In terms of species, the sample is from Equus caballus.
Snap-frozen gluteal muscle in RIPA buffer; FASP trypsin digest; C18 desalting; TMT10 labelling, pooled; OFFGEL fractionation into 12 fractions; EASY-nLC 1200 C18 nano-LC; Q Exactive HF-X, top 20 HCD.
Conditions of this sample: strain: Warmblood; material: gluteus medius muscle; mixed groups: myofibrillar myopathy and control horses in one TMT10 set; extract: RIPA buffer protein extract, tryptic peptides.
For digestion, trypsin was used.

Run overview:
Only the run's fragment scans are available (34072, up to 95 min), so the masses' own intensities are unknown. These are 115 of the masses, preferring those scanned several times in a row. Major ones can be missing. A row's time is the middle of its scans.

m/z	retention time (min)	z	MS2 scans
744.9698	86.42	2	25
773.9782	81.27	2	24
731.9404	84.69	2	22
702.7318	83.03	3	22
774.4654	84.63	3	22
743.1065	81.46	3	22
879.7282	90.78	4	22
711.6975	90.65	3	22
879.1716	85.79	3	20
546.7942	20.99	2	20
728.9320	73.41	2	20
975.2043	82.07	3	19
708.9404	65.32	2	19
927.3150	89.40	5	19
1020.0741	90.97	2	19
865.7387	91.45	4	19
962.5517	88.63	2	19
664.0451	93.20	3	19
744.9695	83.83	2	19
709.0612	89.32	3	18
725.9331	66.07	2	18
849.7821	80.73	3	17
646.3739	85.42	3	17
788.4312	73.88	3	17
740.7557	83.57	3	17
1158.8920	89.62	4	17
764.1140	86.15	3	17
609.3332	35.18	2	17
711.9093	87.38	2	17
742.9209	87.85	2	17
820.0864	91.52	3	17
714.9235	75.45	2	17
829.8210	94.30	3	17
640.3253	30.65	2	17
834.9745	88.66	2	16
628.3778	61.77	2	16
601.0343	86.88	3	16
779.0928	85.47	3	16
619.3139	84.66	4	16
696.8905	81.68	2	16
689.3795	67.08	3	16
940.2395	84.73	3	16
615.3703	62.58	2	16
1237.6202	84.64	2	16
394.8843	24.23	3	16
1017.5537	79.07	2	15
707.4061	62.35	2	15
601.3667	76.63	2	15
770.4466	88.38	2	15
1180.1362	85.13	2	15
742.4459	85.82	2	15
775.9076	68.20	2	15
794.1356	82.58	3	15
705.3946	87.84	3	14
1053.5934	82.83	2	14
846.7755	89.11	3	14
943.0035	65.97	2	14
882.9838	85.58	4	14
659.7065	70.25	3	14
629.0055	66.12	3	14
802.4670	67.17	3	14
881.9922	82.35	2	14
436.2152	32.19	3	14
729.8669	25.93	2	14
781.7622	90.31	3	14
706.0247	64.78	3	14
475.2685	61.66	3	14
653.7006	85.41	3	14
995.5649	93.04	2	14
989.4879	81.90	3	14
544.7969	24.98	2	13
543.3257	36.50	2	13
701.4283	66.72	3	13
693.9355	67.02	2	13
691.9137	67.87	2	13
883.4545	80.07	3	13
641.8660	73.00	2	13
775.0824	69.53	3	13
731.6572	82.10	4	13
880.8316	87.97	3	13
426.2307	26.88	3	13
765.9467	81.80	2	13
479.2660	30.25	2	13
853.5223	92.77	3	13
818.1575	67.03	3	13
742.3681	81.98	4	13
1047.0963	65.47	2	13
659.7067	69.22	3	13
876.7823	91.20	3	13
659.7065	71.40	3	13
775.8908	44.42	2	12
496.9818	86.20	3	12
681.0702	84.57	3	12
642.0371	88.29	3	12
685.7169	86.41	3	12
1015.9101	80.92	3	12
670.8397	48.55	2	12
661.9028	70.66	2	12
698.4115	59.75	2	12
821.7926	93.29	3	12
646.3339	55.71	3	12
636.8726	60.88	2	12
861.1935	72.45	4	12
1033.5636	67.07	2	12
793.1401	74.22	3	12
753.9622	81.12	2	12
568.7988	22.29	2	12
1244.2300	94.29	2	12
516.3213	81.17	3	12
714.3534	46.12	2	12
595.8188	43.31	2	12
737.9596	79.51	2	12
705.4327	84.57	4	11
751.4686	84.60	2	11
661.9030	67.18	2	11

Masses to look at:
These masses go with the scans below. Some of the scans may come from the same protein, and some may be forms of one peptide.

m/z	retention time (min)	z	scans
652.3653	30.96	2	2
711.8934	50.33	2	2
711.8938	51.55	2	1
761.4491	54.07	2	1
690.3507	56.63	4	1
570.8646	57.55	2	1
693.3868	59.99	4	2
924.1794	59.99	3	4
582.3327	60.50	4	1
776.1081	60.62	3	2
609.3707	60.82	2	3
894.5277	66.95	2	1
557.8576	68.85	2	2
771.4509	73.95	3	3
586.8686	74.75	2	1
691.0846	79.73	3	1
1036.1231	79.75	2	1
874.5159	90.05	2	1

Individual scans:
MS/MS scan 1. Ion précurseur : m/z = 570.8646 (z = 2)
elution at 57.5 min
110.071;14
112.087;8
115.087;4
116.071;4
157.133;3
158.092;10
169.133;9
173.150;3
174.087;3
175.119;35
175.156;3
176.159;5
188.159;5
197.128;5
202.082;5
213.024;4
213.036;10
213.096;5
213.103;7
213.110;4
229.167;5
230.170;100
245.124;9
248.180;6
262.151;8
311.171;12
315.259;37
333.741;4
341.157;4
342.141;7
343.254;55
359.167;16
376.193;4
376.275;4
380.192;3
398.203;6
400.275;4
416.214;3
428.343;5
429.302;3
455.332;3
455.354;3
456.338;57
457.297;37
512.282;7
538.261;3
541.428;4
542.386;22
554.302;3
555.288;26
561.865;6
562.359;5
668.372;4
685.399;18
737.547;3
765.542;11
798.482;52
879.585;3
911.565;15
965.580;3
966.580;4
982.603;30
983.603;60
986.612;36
Peak labels:
175.119 → y(1) +R
262.151 → y(2) +S
376.193 → y(3) +N
685.399 → y(6) +IPV
798.482 → y(7) +I
343.254 → b(1) +(tmt)-I
456.338 → b(2) +I
765.542 → b(5) +IPV
879.585 → b(6) +N
158.092 → y(1)-NH3
245.124 → y(2)-NH3
359.167 → y(3)-NH3
554.302 → y(5)-H2O
555.288 → y(5)-NH3
668.372 → y(6)-NH3
315.259 → a(1)
428.343 → a(2)
541.428 → a(3)
737.547 → a(5)
561.865 → precursor-H2O++
562.359 → precursor-NH3++
169.133 → internal PV-CO
174.087 → internal NS-CO
197.128 → internal PV
202.082 → internal NS
311.171 → internal PVN
398.203 → internal PVNS
112.087 → Imm-R-NH3
230.170 → whole tag
Call: (tmt)-IIIPVNSR
Probability: 99%

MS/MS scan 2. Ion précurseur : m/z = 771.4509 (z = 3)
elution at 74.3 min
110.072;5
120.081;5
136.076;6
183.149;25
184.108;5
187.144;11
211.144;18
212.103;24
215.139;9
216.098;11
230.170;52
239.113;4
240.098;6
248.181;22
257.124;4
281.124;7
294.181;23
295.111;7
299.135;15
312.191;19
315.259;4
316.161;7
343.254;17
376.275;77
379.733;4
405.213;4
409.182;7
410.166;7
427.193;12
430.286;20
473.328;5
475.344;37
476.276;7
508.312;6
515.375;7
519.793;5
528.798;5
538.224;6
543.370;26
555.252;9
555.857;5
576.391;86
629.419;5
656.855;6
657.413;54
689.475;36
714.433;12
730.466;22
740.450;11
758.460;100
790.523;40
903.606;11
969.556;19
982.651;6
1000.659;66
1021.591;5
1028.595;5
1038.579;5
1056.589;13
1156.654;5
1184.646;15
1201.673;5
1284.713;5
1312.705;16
Peak labels:
376.275 → y(1) +K(tmt)
475.344 → y(2) +V
576.391 → y(3) +T
689.475 → y(4) +I
790.523 → y(5) +T
903.606 → y(6) +L
1000.659 → y(7) +P
343.254 → b(1) +(tmt)-L
430.286 → b(2) +S
543.370 → b(3) +I
657.413 → b(4) +N
758.460 → b(5) +T
969.556 → b(7) +PN
1056.589 → b(8) +S
1184.646 → b(9) +Q
1312.705 → b(10) +Q
982.651 → y(7)-H2O
555.857 → y(8)-H2O++
740.450 → b(5)-H2O
1038.579 → b(8)-H2O
315.259 → a(1)
515.375 → a(3)
629.419 → a(4)
730.466 → a(5)
1028.595 → a(8)
1156.654 → a(9)
1284.713 → a(10)
183.149 → internal PL-CO
184.108 → internal PN-CO
187.144 → internal LT-CO
211.144 → internal PL
212.103 → internal PN
215.139 → internal LT
216.098 → internal NT
257.124 → internal QQ
281.124 → internal PNS-H2O
294.181 → internal PLT-H2O
299.135 → internal PNS
312.191 → internal PLT
427.193 → internal NTPN
555.252 → internal PNSQQ
230.170 → whole tag
Call: (tmt)-LSINTPNSQQPLTITVK(tmt)
Probability: 99%

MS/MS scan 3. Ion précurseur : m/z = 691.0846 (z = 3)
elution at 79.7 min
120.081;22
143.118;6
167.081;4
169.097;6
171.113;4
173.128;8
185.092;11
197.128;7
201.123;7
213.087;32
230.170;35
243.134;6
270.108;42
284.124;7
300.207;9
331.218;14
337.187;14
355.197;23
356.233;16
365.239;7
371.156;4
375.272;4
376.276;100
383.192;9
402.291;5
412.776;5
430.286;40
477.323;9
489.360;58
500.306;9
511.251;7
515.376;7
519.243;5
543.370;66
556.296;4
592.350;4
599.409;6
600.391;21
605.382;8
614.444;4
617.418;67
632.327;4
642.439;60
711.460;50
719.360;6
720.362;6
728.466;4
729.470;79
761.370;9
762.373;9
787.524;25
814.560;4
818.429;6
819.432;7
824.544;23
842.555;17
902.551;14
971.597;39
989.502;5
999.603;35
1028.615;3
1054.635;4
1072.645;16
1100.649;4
Peak labels:
376.276 → y(1) +K(tmt)
489.360 → y(2) +I
617.418 → y(3) +Q
787.524 → y(5) +GI
902.551 → y(6) +D
999.603 → y(7) +P
500.306 → y(7)++
1100.649 → y(8) +T
331.218 → b(1) +(tmt)-T
430.286 → b(2) +V
543.370 → b(3) +I
642.439 → b(4) +V
729.470 → b(5) +S
842.555 → b(6) +I
971.597 → b(7) +E
1072.645 → b(8) +T
599.409 → y(3)-H2O
600.391 → y(3)-NH3
711.460 → b(5)-H2O
824.544 → b(6)-H2O
1054.635 → b(8)-H2O
402.291 → a(2)
515.376 → a(3)
614.444 → a(4)
814.560 → a(6)
143.118 → internal GI-CO
171.113 → internal GI
173.128 → internal SI-CO
185.092 → internal PD-CO
201.123 → internal SI
213.087 → internal PD
243.134 → internal IE
270.108 → internal PDG
371.156 → internal TPDG
383.192 → internal PDGI
511.251 → internal PDGIQ
230.170 → whole tag
Call: (tmt)-TVIVSIETPDGIQIK(tmt)
Probability: 99%

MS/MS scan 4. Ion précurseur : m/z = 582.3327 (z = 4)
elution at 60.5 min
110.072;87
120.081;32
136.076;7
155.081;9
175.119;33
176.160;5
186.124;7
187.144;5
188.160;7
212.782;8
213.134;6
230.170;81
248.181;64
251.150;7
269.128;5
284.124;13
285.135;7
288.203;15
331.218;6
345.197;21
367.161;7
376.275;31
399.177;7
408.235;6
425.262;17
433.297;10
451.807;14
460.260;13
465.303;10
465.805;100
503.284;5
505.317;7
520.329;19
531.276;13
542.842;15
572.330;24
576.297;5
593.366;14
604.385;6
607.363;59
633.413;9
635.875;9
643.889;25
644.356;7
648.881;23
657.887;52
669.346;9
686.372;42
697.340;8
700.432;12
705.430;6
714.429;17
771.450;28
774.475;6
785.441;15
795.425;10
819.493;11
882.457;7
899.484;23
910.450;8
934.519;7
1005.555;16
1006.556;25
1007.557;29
Peak labels:
175.119 → y(1) +R
288.203 → y(2) +L
425.262 → y(3) +H
213.134 → y(3)++
572.330 → y(4) +F
686.372 → y(5) +N
785.441 → y(6) +V
899.484 → y(7) +N
331.218 → b(1) +(tmt)-T
460.260 → b(2) +E
465.805 → b(4)++ +LK(tmt)
542.842 → b(6)++ +PG
607.363 → b(7)++ +E
657.887 → b(8)++ +T
714.429 → b(9)++ +L
771.450 → b(10)++ +N
408.235 → y(3)-NH3
669.346 → y(5)-NH3
882.457 → y(7)-NH3
648.881 → b(8)-H2O++
705.430 → b(9)-H2O++
155.081 → internal PG
251.150 → internal HL
284.124 → internal PGE
285.135 → internal FH
399.177 → internal NFH
110.072 → Imm-H
120.081 → Imm-F
230.170 → whole tag
Call: (tmt)-TELK(tmt)PGETLNVNFHLR
Probability: 99%

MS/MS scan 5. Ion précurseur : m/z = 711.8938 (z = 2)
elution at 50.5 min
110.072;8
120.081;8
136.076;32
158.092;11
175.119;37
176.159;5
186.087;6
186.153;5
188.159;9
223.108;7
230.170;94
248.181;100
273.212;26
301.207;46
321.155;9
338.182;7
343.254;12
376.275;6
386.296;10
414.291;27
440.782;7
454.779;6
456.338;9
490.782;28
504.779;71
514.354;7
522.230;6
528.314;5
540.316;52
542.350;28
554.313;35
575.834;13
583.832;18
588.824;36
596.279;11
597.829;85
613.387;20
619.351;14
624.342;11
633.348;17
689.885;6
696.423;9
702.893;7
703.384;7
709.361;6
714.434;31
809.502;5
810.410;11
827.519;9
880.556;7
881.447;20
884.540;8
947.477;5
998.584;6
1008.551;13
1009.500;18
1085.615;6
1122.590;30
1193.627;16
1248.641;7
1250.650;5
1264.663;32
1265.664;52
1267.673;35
Peak labels:
175.119 → y(1) +R
338.182 → y(2) +Y
596.279 → y(5) +GNS
709.361 → y(6) +I
810.410 → y(7) +T
881.447 → y(8) +A
1009.500 → y(9) +Q
1122.590 → y(10) +L
301.207 → b(1) +(tmt)-A
414.291 → b(2) +L
542.350 → b(3) +Q
613.387 → b(4) +A
714.434 → b(5) +T
827.519 → b(6) +I
884.540 → b(7) +G
998.584 → b(8) +N
1085.615 → b(9) +S
158.092 → y(1)-NH3
321.155 → y(2)-NH3
522.230 → y(4)-NH3
696.423 → b(5)-H2O
809.502 → b(6)-H2O
273.212 → a(1)
386.296 → a(2)
514.354 → a(3)
702.893 → precursor-H2O++
703.384 → precursor-NH3++
136.076 → Imm-Y
230.170 → whole tag
Call: (tmt)-ALQATIGNSYR
Probability: 99%

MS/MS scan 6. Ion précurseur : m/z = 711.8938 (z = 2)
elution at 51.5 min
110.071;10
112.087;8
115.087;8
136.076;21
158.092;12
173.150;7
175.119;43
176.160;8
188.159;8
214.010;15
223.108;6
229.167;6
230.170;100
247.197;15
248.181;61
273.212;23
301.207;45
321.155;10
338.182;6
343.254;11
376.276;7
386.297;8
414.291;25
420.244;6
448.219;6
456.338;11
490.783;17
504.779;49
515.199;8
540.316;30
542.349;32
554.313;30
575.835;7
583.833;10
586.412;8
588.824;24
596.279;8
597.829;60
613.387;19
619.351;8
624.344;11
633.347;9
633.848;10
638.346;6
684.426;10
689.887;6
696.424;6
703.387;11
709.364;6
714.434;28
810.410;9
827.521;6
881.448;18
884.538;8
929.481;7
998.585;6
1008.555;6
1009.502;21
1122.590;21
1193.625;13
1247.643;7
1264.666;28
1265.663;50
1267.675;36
Same precursor as scan 5. The peaks in common include scan 5's y(1), y(2), y(5), y(6), y(7), y(8), y(9) and y(10).
Peak labels:
175.119 → y(1) +R
338.182 → y(2) +Y
596.279 → y(5) +GNS
709.364 → y(6) +I
810.410 → y(7) +T
881.448 → y(8) +A
1009.502 → y(9) +Q
1122.590 → y(10) +L
301.207 → b(1) +(tmt)-A
414.291 → b(2) +L
542.349 → b(3) +Q
613.387 → b(4) +A
714.434 → b(5) +T
827.521 → b(6) +I
884.538 → b(7) +G
998.585 → b(8) +N
158.092 → y(1)-NH3
321.155 → y(2)-NH3
696.424 → b(5)-H2O
273.212 → a(1)
386.297 → a(2)
703.387 → precursor-NH3++
112.087 → Imm-R-NH3
136.076 → Imm-Y
230.170 → whole tag
Call: (tmt)-ALQATIGNSYR
Probability: 99%

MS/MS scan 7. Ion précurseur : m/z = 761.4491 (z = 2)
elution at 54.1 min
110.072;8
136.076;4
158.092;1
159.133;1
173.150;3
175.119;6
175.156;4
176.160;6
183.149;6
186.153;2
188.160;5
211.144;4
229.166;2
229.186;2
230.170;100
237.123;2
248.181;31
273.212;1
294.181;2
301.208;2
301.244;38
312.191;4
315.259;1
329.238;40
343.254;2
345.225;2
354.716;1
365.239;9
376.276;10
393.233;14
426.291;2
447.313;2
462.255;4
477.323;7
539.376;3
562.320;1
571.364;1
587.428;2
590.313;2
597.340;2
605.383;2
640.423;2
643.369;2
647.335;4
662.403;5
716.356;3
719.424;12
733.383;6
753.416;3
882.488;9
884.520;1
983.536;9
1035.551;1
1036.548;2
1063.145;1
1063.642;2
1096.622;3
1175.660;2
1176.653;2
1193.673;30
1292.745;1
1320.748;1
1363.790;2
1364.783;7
Peak labels:
376.276 → y(1) +K(tmt)
477.323 → y(2) +T
605.383 → y(3) +Q
662.403 → y(4) +G
719.424 → y(5) +G
882.488 → y(6) +Y
983.536 → y(7) +T
1096.622 → y(8) +L
1193.673 → y(9) +P
597.340 → y(9)++
329.238 → b(1) +(tmt)-V
426.291 → b(2) +P
539.376 → b(3) +L
640.423 → b(4) +T
1175.660 → y(9)-H2O
1176.653 → y(9)-NH3
301.244 → a(1)
183.149 → internal PL-CO
211.144 → internal PL
294.181 → internal PLT-H2O
312.191 → internal PLT
136.076 → Imm-Y
230.170 → whole tag
Call: (tmt)-VPLTYGGQTK(tmt)
Probability: 99%

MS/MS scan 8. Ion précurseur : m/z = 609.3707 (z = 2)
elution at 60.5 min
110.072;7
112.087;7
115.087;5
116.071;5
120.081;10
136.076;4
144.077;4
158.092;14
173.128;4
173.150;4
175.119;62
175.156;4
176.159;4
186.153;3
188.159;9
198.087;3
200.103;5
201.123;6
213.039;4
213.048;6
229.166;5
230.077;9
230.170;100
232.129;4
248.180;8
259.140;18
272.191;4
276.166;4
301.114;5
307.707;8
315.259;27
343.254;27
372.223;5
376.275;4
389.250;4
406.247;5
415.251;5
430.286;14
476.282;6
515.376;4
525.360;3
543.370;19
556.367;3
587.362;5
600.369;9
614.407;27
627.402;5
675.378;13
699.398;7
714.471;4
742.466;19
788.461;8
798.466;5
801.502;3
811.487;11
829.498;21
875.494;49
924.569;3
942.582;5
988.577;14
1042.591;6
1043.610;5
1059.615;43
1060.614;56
Peak labels:
175.119 → y(1) +R
276.166 → y(2) +T
389.250 → y(3) +L
476.282 → y(4) +S
675.378 → y(6) +AQ
788.461 → y(7) +L
875.494 → y(8) +S
343.254 → b(1) +(tmt)-I
430.286 → b(2) +S
543.370 → b(3) +L
614.407 → b(4) +A
742.466 → b(5) +Q
829.498 → b(6) +S
942.582 → b(7) +L
158.092 → y(1)-NH3
259.140 → y(2)-NH3
372.223 → y(3)-NH3
525.360 → b(3)-H2O
811.487 → b(6)-H2O
924.569 → b(7)-H2O
315.259 → a(1)
515.376 → a(3)
714.471 → a(5)
801.502 → a(6)
600.369 → precursor-H2O++
173.128 → internal SL-CO
200.103 → internal AQ
201.123 → internal SL
112.087 → Imm-R-NH3
230.170 → whole tag
Call: (tmt)-ISLAQSLTR
Probability: 99%

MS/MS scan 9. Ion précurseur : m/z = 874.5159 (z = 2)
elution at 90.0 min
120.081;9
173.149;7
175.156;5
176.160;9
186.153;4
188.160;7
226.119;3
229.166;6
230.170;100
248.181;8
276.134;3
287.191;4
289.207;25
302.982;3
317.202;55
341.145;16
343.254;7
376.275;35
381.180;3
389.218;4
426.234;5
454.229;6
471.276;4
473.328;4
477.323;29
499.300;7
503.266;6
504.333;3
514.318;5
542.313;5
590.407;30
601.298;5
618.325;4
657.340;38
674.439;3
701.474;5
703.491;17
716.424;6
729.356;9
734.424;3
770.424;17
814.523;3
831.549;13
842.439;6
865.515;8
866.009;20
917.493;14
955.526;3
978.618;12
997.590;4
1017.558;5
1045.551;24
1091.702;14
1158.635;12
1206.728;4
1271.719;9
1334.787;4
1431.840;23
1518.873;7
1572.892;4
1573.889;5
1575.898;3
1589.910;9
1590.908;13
Peak labels:
376.275 → y(1) +K(tmt)
477.323 → y(2) +T
590.407 → y(3) +L
703.491 → y(4) +I
831.549 → y(5) +Q
978.618 → y(6) +F
1091.702 → y(7) +L
1206.728 → y(8) +D
1334.787 → y(10) +GA
1431.840 → y(11) +P
716.424 → y(11)++
317.202 → b(1) +(tmt)-S
471.276 → b(3) +PG
542.313 → b(4) +A
657.340 → b(5) +D
770.424 → b(6) +L
917.493 → b(7) +F
1045.551 → b(8) +Q
1158.635 → b(9) +I
1271.719 → b(10) +L
814.523 → y(5)-NH3
289.207 → a(1)
514.318 → a(4)
1017.558 → a(8)
865.515 → precursor-H2O++
866.009 → precursor-NH3++
226.119 → internal PGA
276.134 → internal FQ
341.145 → internal PGAD
389.218 → internal LFQ
454.229 → internal PGADL
601.298 → internal PGADLF
120.081 → Imm-F
230.170 → whole tag
Call: (tmt)-SPGADLFQILTK(tmt)
Probability: 99%

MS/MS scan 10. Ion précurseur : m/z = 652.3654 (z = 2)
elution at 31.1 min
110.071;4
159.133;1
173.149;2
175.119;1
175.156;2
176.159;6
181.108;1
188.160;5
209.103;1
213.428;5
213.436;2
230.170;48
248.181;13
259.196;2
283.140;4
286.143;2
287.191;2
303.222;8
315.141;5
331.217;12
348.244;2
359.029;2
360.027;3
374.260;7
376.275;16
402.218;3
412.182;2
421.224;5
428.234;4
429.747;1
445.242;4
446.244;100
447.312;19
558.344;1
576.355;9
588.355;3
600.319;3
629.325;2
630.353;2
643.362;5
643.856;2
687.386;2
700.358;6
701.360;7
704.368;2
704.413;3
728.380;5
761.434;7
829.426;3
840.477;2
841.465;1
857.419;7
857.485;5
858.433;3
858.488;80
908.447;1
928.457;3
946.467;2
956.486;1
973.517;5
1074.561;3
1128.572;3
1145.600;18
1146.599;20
Peak labels:
376.275 → y(1) +K(tmt)
447.312 → y(2) +A
576.355 → y(3) +E
704.413 → y(4) +Q
761.434 → y(5) +G
858.488 → y(6) +P
429.747 → y(6)++
973.517 → y(7) +D
331.217 → b(1) +(tmt)-T
446.244 → b(2) +D
600.319 → b(4) +PG
728.380 → b(5) +Q
857.419 → b(6) +E
928.457 → b(7) +A
558.344 → y(3)-H2O
687.386 → y(4)-NH3
840.477 → y(6)-H2O
841.465 → y(6)-NH3
956.486 → y(7)-NH3
428.234 → b(2)-H2O
303.222 → a(1)
829.426 → a(6)
643.362 → precursor-H2O++
643.856 → precursor-NH3++
283.140 → internal PGQ
412.182 → internal PGQE
230.170 → whole tag
Call: (tmt)-TDPGQEAK(tmt)
Probability: 99%

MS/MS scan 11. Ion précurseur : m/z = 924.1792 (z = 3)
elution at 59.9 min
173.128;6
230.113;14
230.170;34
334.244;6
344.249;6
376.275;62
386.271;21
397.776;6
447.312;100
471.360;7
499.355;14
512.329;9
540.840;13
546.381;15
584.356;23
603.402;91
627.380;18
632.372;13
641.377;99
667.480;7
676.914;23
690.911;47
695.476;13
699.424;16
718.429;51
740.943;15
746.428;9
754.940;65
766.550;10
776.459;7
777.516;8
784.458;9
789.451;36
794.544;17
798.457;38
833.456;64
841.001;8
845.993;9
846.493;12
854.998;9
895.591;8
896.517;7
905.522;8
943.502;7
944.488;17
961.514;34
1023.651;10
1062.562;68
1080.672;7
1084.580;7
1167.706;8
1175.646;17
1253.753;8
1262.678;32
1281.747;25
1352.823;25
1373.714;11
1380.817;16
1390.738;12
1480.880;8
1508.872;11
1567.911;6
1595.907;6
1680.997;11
Peak labels:
376.275 → y(1) +K(tmt)
447.312 → y(2) +A
546.381 → y(3) +V
603.402 → y(4) +G
718.429 → y(5) +D
833.456 → y(6) +D
961.514 → y(7) +Q
1062.562 → y(8) +T
1175.646 → y(9) +L
1262.678 → y(10) +S
1390.738 → y(11) +Q
386.271 → b(1) +(tmt)-R
499.355 → b(2) +I
695.476 → b(4) +PV
794.544 → b(5) +V
397.776 → b(5)++
895.591 → b(6) +T
1023.651 → b(7) +Q
512.329 → b(7)++
1080.672 → b(8) +G
540.840 → b(8)++
1167.706 → b(9) +S
584.356 → b(9)++
1281.747 → b(10) +N
641.377 → b(10)++
1380.817 → b(11) +V
690.911 → b(11)++
1508.872 → b(12) +Q
754.940 → b(12)++
1595.907 → b(13) +S
798.457 → b(13)++
854.998 → b(14)++ +L
905.522 → b(15)++ +T
1084.580 → b(18)++ +QDD
943.502 → y(7)-H2O
944.488 → y(7)-NH3
1373.714 → y(11)-NH3
777.516 → b(5)-NH3
632.372 → b(10)-H2O++
746.428 → b(12)-NH3++
789.451 → b(13)-H2O++
845.993 → b(14)-H2O++
846.493 → b(14)-NH3++
896.517 → b(15)-H2O++
471.360 → a(2)
667.480 → a(4)
766.550 → a(5)
1253.753 → a(10)
1352.823 → a(11)
1480.880 → a(12)
1567.911 → a(13)
230.113 → internal TQ
230.170 → whole tag
Call: (tmt)-RIPVVTQGSNVQSLTQDDGVAK(tmt)
Probability: 99%

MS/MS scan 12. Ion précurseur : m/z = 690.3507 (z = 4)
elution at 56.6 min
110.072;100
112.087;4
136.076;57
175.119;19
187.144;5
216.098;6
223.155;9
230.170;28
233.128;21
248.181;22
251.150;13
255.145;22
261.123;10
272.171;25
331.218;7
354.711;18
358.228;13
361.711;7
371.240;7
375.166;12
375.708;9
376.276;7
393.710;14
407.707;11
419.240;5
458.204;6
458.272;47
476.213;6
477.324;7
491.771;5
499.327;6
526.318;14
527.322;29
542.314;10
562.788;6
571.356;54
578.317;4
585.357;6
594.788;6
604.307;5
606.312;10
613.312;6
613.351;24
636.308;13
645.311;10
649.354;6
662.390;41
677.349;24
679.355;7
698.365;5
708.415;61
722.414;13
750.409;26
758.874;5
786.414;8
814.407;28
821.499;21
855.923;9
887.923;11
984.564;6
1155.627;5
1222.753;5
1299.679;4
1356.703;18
Peak labels:
175.119 → y(1) +R
272.171 → y(2) +P
371.240 → y(3) +V
458.272 → y(4) +S
571.356 → y(5) +L
708.415 → y(6) +H
354.711 → y(6)++
821.499 → y(7) +L
984.564 → y(8) +Y
1155.627 → y(10) +GN
578.317 → y(10)++
1299.679 → y(12) +GS
1356.703 → y(13) +G
331.218 → b(1) +(tmt)-T
606.312 → b(3) +M(ox)Q
677.349 → b(4) +A
814.407 → b(5) +H
407.707 → b(5)++
594.788 → b(8)++ +PYN
645.311 → b(9)++ +T
758.874 → b(12)++ +LGG
887.923 → b(15)++ +SGN
255.145 → y(2)-NH3
542.314 → b(3)-CH4SO
613.351 → b(4)-CH4SO
750.409 → b(5)-CH4SO
636.308 → b(9)-H2O++
649.354 → a(4)
786.414 → a(5)
216.098 → internal NT
223.155 → internal LH-CO
233.128 → internal PY-CO
251.150 → internal LH
261.123 → internal PY
375.166 → internal PYN
476.213 → internal PYNT
110.072 → Imm-H
112.087 → Imm-R-NH3
136.076 → Imm-Y
230.170 → whole tag
Call: (tmt)-TM(ox)QAHPYNTLGGSGNYLHLSVPR
Probability: 99%

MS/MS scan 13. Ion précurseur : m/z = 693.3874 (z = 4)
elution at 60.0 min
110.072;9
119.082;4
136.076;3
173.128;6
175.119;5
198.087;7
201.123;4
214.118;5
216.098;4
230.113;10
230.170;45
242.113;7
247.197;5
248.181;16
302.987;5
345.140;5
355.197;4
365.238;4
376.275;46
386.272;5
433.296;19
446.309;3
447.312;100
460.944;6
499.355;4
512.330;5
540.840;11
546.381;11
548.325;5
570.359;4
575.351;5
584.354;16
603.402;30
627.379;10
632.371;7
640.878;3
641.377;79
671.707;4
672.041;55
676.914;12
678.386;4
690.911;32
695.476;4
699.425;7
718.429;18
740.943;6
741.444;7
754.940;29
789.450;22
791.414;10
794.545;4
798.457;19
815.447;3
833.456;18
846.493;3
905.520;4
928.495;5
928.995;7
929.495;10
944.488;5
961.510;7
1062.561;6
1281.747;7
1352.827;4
Same neutral mass as scan 11, in a different charge state and at about the same time. Recurring here: that scan's y(1), y(2), y(3), y(4), y(5), y(6), y(7) and y(8).
Peak labels:
376.275 → y(1) +K(tmt)
447.312 → y(2) +A
546.381 → y(3) +V
603.402 → y(4) +G
718.429 → y(5) +D
833.456 → y(6) +D
961.510 → y(7) +Q
1062.561 → y(8) +T
386.272 → b(1) +(tmt)-R
499.355 → b(2) +I
695.476 → b(4) +PV
794.545 → b(5) +V
512.330 → b(7)++ +TQ
540.840 → b(8)++ +G
584.354 → b(9)++ +S
1281.747 → b(10) +N
641.377 → b(10)++
690.911 → b(11)++ +V
754.940 → b(12)++ +Q
798.457 → b(13)++ +S
905.520 → b(15)++ +LT
815.447 → y(6)-H2O
944.488 → y(7)-NH3
575.351 → b(9)-H2O++
632.371 → b(10)-H2O++
789.450 → b(13)-H2O++
173.128 → internal VT-CO
198.087 → internal QS-H2O
201.123 → internal VT
214.118 → internal NV
216.098 → internal QS
230.113 → internal TQ
345.140 → internal TQD
230.170 → whole tag
Call: (tmt)-RIPVVTQGSNVQSLTQDDGVAK(tmt)
Probability: 99%

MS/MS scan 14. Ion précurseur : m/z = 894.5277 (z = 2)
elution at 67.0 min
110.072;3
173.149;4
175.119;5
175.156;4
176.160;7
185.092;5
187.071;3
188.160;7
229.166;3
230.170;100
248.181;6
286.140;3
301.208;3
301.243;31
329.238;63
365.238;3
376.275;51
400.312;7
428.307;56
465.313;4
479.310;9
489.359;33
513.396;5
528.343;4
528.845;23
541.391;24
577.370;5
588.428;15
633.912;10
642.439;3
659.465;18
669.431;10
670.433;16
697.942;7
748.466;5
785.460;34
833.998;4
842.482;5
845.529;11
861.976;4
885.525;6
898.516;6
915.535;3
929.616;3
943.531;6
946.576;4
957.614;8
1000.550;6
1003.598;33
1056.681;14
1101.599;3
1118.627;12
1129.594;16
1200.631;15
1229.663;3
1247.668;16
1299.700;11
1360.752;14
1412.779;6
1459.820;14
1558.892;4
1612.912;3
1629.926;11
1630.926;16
Peak labels:
376.275 → y(1) +K(tmt)
489.359 → y(2) +L
588.428 → y(3) +V
659.465 → y(4) +A
845.529 → y(6) +GE
946.576 → y(7) +T
1003.598 → y(8) +G
1118.627 → y(9) +D
1247.668 → y(10) +E
1360.752 → y(11) +I
1459.820 → y(12) +V
329.238 → b(1) +(tmt)-V
428.307 → b(2) +V
541.391 → b(3) +I
670.433 → b(4) +E
785.460 → b(5) +D
842.482 → b(6) +G
943.531 → b(7) +T
1000.550 → b(8) +G
1129.594 → b(9) +E
1200.631 → b(10) +A
1299.700 → b(11) +V
1412.779 → b(12) +L
642.439 → y(4)-NH3
1101.599 → y(9)-NH3
1229.663 → y(10)-H2O
301.243 → a(1)
400.312 → a(2)
513.396 → a(3)
915.535 → a(7)
885.525 → precursor-H2O++
187.071 → internal GE
230.170 → whole tag
Call: (tmt)-VVIEDGTGEAVLK(tmt)
Probability: 99%

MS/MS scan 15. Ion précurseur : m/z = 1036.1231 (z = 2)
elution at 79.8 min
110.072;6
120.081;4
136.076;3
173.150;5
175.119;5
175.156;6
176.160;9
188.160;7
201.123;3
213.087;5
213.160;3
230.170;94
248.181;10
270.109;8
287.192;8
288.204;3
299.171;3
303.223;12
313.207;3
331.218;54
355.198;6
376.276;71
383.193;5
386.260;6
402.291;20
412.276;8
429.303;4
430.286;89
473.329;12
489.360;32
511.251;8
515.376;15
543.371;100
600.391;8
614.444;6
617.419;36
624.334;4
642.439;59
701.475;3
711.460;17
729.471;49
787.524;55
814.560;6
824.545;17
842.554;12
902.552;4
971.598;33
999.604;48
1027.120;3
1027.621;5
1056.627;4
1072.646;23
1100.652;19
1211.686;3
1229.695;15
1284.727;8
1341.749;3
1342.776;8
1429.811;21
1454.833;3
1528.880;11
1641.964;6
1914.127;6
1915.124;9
Same neutral mass as scan 3, at another charge and at about the same time. Shared peaks include that scan's b(8), y(1), y(2), y(3), y(5), y(6), y(7) and y(8).
Peak labels:
376.276 → y(1) +K(tmt)
489.360 → y(2) +I
617.419 → y(3) +Q
787.524 → y(5) +GI
902.552 → y(6) +D
999.604 → y(7) +P
1100.652 → y(8) +T
1229.695 → y(9) +E
1342.776 → y(10) +I
1429.811 → y(11) +S
1528.880 → y(12) +V
1641.964 → y(13) +I
331.218 → b(1) +(tmt)-T
430.286 → b(2) +V
543.371 → b(3) +I
642.439 → b(4) +V
729.471 → b(5) +S
842.554 → b(6) +I
971.598 → b(7) +E
1072.646 → b(8) +T
1284.727 → b(10) +PD
1341.749 → b(11) +G
1454.833 → b(12) +I
600.391 → y(3)-NH3
1211.686 → y(9)-H2O
412.276 → b(2)-H2O
711.460 → b(5)-H2O
824.545 → b(6)-H2O
303.223 → a(1)
402.291 → a(2)
515.376 → a(3)
614.444 → a(4)
701.475 → a(5)
814.560 → a(6)
1027.120 → precursor-H2O++
1027.621 → precursor-NH3++
201.123 → internal SI
213.087 → internal PD
213.160 → internal VI
270.109 → internal PDG
299.171 → internal GIQ
383.193 → internal PDGI
511.251 → internal PDGIQ
624.334 → internal PDGIQI
230.170 → whole tag
Call: (tmt)-TVIVSIETPDGIQIK(tmt)
Probability: 99%

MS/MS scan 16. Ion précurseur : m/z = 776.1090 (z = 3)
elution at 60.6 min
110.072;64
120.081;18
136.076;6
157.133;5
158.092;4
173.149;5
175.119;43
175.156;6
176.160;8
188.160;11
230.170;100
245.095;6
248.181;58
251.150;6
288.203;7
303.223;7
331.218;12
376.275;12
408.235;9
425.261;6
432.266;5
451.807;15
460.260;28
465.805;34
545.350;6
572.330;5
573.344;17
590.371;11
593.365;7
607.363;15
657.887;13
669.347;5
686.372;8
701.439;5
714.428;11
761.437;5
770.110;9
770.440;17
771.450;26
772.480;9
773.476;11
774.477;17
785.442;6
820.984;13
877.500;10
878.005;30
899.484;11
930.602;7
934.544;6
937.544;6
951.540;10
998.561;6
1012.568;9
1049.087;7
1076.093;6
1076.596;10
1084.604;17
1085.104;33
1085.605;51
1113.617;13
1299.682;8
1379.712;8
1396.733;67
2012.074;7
The same neutral mass as scan 4, at another charge and at about the same time. The peaks in common include scan 4's b(10)++, y(1), y(2), y(3), y(4), y(5), y(6) and y(7).
Peak labels:
175.119 → y(1) +R
288.203 → y(2) +L
425.261 → y(3) +H
572.330 → y(4) +F
686.372 → y(5) +N
785.442 → y(6) +V
899.484 → y(7) +N
1012.568 → y(8) +L
1113.617 → y(9) +T
1299.682 → y(11) +GE
1396.733 → y(12) +P
877.500 → y(13)++ +K(tmt)
998.561 → y(15)++ +EL
331.218 → b(1) +(tmt)-T
460.260 → b(2) +E
573.344 → b(3) +L
930.602 → b(4) +K(tmt)
465.805 → b(4)++
607.363 → b(7)++ +PGE
657.887 → b(8)++ +T
714.428 → b(9)++ +L
771.450 → b(10)++ +N
820.984 → b(11)++ +V
878.005 → b(12)++ +N
951.540 → b(13)++ +F
158.092 → y(1)-NH3
408.235 → y(3)-NH3
669.347 → y(5)-NH3
1379.712 → y(12)-NH3
303.223 → a(1)
432.266 → a(2)
545.350 → a(3)
770.110 → precursor-H2O+++
770.440 → precursor-NH3+++
251.150 → internal HL
110.072 → Imm-H
120.081 → Imm-F
230.170 → whole tag
Call: (tmt)-TELK(tmt)PGETLNVNFHLR
Probability: 99%

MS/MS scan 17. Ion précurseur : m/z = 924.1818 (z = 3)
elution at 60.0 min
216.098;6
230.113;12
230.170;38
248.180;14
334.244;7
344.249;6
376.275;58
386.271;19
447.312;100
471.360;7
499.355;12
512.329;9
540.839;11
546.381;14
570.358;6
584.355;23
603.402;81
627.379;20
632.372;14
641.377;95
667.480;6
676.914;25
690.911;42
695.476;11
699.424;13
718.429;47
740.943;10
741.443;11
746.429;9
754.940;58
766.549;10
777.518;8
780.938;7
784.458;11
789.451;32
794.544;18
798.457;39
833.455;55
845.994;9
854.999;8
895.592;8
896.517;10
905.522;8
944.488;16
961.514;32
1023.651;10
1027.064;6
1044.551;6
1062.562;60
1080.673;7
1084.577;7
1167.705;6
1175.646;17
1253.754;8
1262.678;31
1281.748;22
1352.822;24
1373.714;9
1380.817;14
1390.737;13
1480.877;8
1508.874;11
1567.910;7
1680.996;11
Same neutral mass as scan 13, in a different charge state and at about the same time. Recurring here: that scan's y(1), y(2), y(3), y(4), y(5), y(6), y(7) and y(8).
Peak labels:
376.275 → y(1) +K(tmt)
447.312 → y(2) +A
546.381 → y(3) +V
603.402 → y(4) +G
718.429 → y(5) +D
833.455 → y(6) +D
961.514 → y(7) +Q
1062.562 → y(8) +T
1175.646 → y(9) +L
1262.678 → y(10) +S
1390.737 → y(11) +Q
386.271 → b(1) +(tmt)-R
499.355 → b(2) +I
695.476 → b(4) +PV
794.544 → b(5) +V
895.592 → b(6) +T
1023.651 → b(7) +Q
512.329 → b(7)++
1080.673 → b(8) +G
540.839 → b(8)++
1167.705 → b(9) +S
584.355 → b(9)++
1281.748 → b(10) +N
641.377 → b(10)++
1380.817 → b(11) +V
690.911 → b(11)++
1508.874 → b(12) +Q
754.940 → b(12)++
798.457 → b(13)++ +S
854.999 → b(14)++ +L
905.522 → b(15)++ +T
1027.064 → b(17)++ +QD
1084.577 → b(18)++ +D
944.488 → y(7)-NH3
1044.551 → y(8)-H2O
1373.714 → y(11)-NH3
777.518 → b(5)-NH3
632.372 → b(10)-H2O++
746.429 → b(12)-NH3++
789.451 → b(13)-H2O++
845.994 → b(14)-H2O++
896.517 → b(15)-H2O++
471.360 → a(2)
667.480 → a(4)
766.549 → a(5)
1253.754 → a(10)
1352.822 → a(11)
1480.877 → a(12)
216.098 → internal QS
230.113 → internal TQ
230.170 → whole tag
Call: (tmt)-RIPVVTQGSNVQSLTQDDGVAK(tmt)
Probability: 99%

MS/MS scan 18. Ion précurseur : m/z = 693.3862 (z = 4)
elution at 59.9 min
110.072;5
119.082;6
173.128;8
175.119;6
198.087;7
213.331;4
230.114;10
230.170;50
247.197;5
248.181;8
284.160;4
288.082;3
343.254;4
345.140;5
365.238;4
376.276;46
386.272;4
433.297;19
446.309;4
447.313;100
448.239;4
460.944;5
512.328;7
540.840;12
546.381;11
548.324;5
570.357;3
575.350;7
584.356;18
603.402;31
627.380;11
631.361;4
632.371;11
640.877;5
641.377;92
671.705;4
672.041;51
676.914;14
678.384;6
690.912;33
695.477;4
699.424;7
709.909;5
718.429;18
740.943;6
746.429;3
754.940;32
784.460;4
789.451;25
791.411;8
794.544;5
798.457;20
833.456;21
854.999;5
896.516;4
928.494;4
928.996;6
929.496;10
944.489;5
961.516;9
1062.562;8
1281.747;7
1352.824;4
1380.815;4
Same neutral mass as scan 11, at another charge and at about the same time. Recurring here: scan 11's y(1), y(2), y(3), y(4), y(5), y(6), y(7) and y(8).
Peak labels:
376.276 → y(1) +K(tmt)
447.313 → y(2) +A
546.381 → y(3) +V
603.402 → y(4) +G
718.429 → y(5) +D
833.456 → y(6) +D
961.516 → y(7) +Q
1062.562 → y(8) +T
386.272 → b(1) +(tmt)-R
695.477 → b(4) +IPV
794.544 → b(5) +V
512.328 → b(7)++ +TQ
540.840 → b(8)++ +G
584.356 → b(9)++ +S
1281.747 → b(10) +N
641.377 → b(10)++
1380.815 → b(11) +V
690.912 → b(11)++
754.940 → b(12)++ +Q
798.457 → b(13)++ +S
854.999 → b(14)++ +L
944.489 → y(7)-NH3
575.350 → b(9)-H2O++
632.371 → b(10)-H2O++
746.429 → b(12)-NH3++
789.451 → b(13)-H2O++
896.516 → b(15)-H2O++
1352.824 → a(11)
230.114 → internal TQ
288.082 → internal DDG
345.140 → internal TQD
230.170 → whole tag
Call: (tmt)-RIPVVTQGSNVQSLTQDDGVAK(tmt)
Probability: 99%

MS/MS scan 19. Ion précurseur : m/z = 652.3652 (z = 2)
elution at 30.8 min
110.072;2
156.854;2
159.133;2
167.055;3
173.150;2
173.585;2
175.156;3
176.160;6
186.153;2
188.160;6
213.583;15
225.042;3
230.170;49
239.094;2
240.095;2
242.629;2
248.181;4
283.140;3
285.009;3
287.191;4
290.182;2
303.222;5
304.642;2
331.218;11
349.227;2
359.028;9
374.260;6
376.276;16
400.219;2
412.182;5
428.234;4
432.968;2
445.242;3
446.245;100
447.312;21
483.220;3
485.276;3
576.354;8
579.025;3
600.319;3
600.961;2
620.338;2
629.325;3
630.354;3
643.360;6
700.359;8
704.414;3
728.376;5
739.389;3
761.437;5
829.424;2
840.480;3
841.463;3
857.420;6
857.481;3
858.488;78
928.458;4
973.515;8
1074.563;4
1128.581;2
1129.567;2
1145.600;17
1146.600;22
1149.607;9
The same precursor as scan 10 and at about the same time. Recurring here: scan 10's b(7), y(1), y(2), y(3), y(4), y(5), y(6) and y(7).
Peak labels:
376.276 → y(1) +K(tmt)
447.312 → y(2) +A
576.354 → y(3) +E
704.414 → y(4) +Q
761.437 → y(5) +G
858.488 → y(6) +P
973.515 → y(7) +D
331.218 → b(1) +(tmt)-T
446.245 → b(2) +D
600.319 → b(4) +PG
728.376 → b(5) +Q
857.420 → b(6) +E
928.458 → b(7) +A
840.480 → y(6)-H2O
841.463 → y(6)-NH3
428.234 → b(2)-H2O
303.222 → a(1)
829.424 → a(6)
643.360 → precursor-H2O++
283.140 → internal PGQ
412.182 → internal PGQE
483.220 → internal PGQEA
230.170 → whole tag
Call: (tmt)-TDPGQEAK(tmt)
Probability: 99%

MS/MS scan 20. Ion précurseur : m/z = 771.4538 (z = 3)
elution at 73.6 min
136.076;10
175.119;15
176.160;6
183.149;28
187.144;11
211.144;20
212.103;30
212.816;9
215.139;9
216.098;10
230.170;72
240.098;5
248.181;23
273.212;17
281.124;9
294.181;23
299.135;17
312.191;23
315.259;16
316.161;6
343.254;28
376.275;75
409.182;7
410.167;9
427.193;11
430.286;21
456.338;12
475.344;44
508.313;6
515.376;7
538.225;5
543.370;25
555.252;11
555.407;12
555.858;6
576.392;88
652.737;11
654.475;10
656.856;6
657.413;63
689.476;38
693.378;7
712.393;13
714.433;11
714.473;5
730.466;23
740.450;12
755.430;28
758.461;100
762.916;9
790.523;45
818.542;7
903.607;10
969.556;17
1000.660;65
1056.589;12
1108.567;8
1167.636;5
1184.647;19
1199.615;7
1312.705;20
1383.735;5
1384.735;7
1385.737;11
The same precursor as scan 2. The peaks in common include that scan's b(10), y(1), y(2), y(3), y(4), y(5), y(6) and y(7).
Peak labels:
376.275 → y(1) +K(tmt)
475.344 → y(2) +V
576.392 → y(3) +T
689.476 → y(4) +I
790.523 → y(5) +T
903.607 → y(6) +L
1000.660 → y(7) +P
343.254 → b(1) +(tmt)-L
430.286 → b(2) +S
543.370 → b(3) +I
657.413 → b(4) +N
758.461 → b(5) +T
969.556 → b(7) +PN
1056.589 → b(8) +S
1184.647 → b(9) +Q
1312.705 → b(10) +Q
555.858 → y(8)-H2O++
740.450 → b(5)-H2O
315.259 → a(1)
515.376 → a(3)
730.466 → a(5)
183.149 → internal PL-CO
187.144 → internal LT-CO
211.144 → internal PL
212.103 → internal PN
215.139 → internal LT
216.098 → internal NT
281.124 → internal PNS-H2O
294.181 → internal PLT-H2O
299.135 → internal PNS
312.191 → internal PLT
427.193 → internal NTPN
555.252 → internal PNSQQ
230.170 → whole tag
Call: (tmt)-LSINTPNSQQPLTITVK(tmt)
Probability: 99%

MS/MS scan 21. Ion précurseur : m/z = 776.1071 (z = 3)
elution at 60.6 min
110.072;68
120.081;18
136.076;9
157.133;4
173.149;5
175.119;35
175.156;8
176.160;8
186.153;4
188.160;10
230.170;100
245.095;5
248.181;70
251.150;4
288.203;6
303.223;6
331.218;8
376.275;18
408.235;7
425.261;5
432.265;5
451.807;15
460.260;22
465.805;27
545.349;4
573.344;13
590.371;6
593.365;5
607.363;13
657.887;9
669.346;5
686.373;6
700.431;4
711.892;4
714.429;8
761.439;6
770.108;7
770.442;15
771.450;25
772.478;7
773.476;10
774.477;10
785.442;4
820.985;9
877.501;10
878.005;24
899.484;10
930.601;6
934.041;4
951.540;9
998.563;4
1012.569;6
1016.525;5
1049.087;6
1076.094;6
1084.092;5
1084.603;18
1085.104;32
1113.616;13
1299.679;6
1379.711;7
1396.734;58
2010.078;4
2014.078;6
Same neutral mass as scan 4, in a different charge state and at about the same time. Shared peaks include scan 4's b(9)++, b(10)++, y(1), y(2), y(3), y(5), y(6) and y(7).
Peak labels:
175.119 → y(1) +R
288.203 → y(2) +L
425.261 → y(3) +H
686.373 → y(5) +NF
785.442 → y(6) +V
899.484 → y(7) +N
1012.569 → y(8) +L
1113.616 → y(9) +T
1299.679 → y(11) +GE
1396.734 → y(12) +P
877.501 → y(13)++ +K(tmt)
934.041 → y(14)++ +L
998.563 → y(15)++ +E
331.218 → b(1) +(tmt)-T
460.260 → b(2) +E
573.344 → b(3) +L
930.601 → b(4) +K(tmt)
465.805 → b(4)++
607.363 → b(7)++ +PGE
657.887 → b(8)++ +T
714.429 → b(9)++ +L
771.450 → b(10)++ +N
820.985 → b(11)++ +V
878.005 → b(12)++ +N
951.540 → b(13)++ +F
408.235 → y(3)-NH3
669.346 → y(5)-NH3
1379.711 → y(12)-NH3
303.223 → a(1)
432.265 → a(2)
545.349 → a(3)
770.108 → precursor-H2O+++
770.442 → precursor-NH3+++
251.150 → internal HL
110.072 → Imm-H
120.081 → Imm-F
230.170 → whole tag
Call: (tmt)-TELK(tmt)PGETLNVNFHLR
Probability: 99%

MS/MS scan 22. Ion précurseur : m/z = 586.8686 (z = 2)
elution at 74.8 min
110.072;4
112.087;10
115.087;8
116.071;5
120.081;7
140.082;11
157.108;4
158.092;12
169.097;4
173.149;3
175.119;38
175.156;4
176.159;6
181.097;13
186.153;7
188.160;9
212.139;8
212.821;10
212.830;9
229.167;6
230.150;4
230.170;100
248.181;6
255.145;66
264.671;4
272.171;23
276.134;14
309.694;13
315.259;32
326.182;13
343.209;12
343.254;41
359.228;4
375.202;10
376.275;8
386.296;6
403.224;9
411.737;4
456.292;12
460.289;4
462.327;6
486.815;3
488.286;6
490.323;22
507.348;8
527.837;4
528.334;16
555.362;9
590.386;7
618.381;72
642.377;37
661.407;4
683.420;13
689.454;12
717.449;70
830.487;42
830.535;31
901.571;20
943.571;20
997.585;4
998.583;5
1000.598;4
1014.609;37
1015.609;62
Peak labels:
175.119 → y(1) +R
272.171 → y(2) +P
343.209 → y(3) +A
456.292 → y(4) +L
555.362 → y(5) +V
683.420 → y(6) +Q
830.487 → y(7) +F
343.254 → b(1) +(tmt)-L
490.323 → b(2) +F
618.381 → b(3) +Q
717.449 → b(4) +V
830.535 → b(5) +L
901.571 → b(6) +A
157.108 → y(1)-H2O
158.092 → y(1)-NH3
255.145 → y(2)-NH3
326.182 → y(3)-NH3
315.259 → a(1)
462.327 → a(2)
590.386 → a(3)
689.454 → a(4)
169.097 → internal AP
276.134 → internal FQ
375.202 → internal FQV
488.286 → internal FQVL
112.087 → Imm-R-NH3
120.081 → Imm-F
230.170 → whole tag
Call: (tmt)-LFQVLAPR
Probability: 99%

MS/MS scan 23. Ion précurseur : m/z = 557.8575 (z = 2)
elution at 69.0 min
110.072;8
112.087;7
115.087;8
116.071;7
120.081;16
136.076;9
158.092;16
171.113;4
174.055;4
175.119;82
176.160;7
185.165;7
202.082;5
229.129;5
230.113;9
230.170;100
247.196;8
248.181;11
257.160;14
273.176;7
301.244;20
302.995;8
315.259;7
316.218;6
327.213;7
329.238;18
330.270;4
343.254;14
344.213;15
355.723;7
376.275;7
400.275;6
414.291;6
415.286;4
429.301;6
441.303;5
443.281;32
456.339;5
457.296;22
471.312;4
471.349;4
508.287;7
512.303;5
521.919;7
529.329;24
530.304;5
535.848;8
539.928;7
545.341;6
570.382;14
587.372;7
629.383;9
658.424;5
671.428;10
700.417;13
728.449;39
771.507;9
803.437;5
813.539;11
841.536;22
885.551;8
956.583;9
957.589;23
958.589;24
Peak labels:
175.119 → y(1) +R
545.341 → y(5)
273.176 → y(5)++
658.424 → y(6) +L
771.507 → y(7) +L
344.213 → b(1) +(tmt)-N
457.296 → b(2) +L
570.382 → b(3) +L
671.428 → b(4) +T
728.449 → b(5) +G
841.536 → b(6) +L
158.092 → y(1)-NH3
257.160 → y(2)-NH3
316.218 → a(1)
429.301 → a(2)
813.539 → a(6)
112.087 → Imm-R-NH3
230.170 → whole tag
Call: (tmt)-NLLTGLVR
Probability: 99%

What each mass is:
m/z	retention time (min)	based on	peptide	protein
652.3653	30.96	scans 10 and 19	(tmt)-TDPGQEAK(tmt)	Complement C3 (A0A9L0RG95)
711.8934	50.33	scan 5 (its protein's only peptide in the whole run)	(tmt)-ALQATIGNSYR	LAMP1 (rests on one peptide)
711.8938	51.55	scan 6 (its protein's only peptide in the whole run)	(tmt)-ALQATIGNSYR	LAMP1 (rests on one peptide)
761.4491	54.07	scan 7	(tmt)-VPLTYGGQTK(tmt)	Joining chain of multimeric IgA and IgM (A0A9L0RV55)
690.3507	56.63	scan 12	(tmt)-TM(ox)QAHPYNTLGGSGNYLHLSVPR	Complement C3 (A0A9L0RG95)
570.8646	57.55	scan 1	(tmt)-IIIPVNSR	Joining chain of multimeric IgA and IgM (A0A9L0RV55)
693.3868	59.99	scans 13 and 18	(tmt)-RIPVVTQGSNVQSLTQDDGVAK(tmt)	Complement C3 (A0A9L0RG95)
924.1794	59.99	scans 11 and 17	(tmt)-RIPVVTQGSNVQSLTQDDGVAK(tmt)	Complement C3 (A0A9L0RG95)
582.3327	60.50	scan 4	(tmt)-TELK(tmt)PGETLNVNFHLR	Complement C3 (A0A9L0RG95)
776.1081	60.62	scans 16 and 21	(tmt)-TELK(tmt)PGETLNVNFHLR	Complement C3 (A0A9L0RG95)
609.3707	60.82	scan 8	(tmt)-ISLAQSLTR	Complement C3 (A0A9L0RG95)
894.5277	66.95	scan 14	(tmt)-VVIEDGTGEAVLK(tmt)	Complement C3 (A0A9L0RG95)
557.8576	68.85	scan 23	(tmt)-NLLTGLVR	MRPL17
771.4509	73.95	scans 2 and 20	(tmt)-LSINTPNSQQPLTITVK(tmt)	Complement C3 (A0A9L0RG95)
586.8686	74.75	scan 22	(tmt)-LFQVLAPR	MRPL17
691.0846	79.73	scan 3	(tmt)-TVIVSIETPDGIQIK(tmt)	Complement C3 (A0A9L0RG95)
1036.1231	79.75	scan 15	(tmt)-TVIVSIETPDGIQIK(tmt)	Complement C3 (A0A9L0RG95)
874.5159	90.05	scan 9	(tmt)-SPGADLFQILTK(tmt)	TKFC

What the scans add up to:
- Scans 1 and 7: 2 peptides of Joining chain of multimeric IgA and IgM (A0A9L0RV55). These scans cover residues 256-263 and 328-337 of its 351 residues.
- Scans 2, 3, 4, 8, 10, 11, 12, 13, 14, 15, 16, 17, 18, 19, 20 and 21: 8 peptides of Complement C3 (C3, A0A9L0RG95). These scans cover residues 235-249, 355-376, 459-497 and 512-558 of its 1736 residues.
- Scans 22 and 23: 2 peptides of Large ribosomal subunit protein bL17m (MRPL17, F6R4H9). These scans cover residues 31-38 and 89-96 of its 172 residues.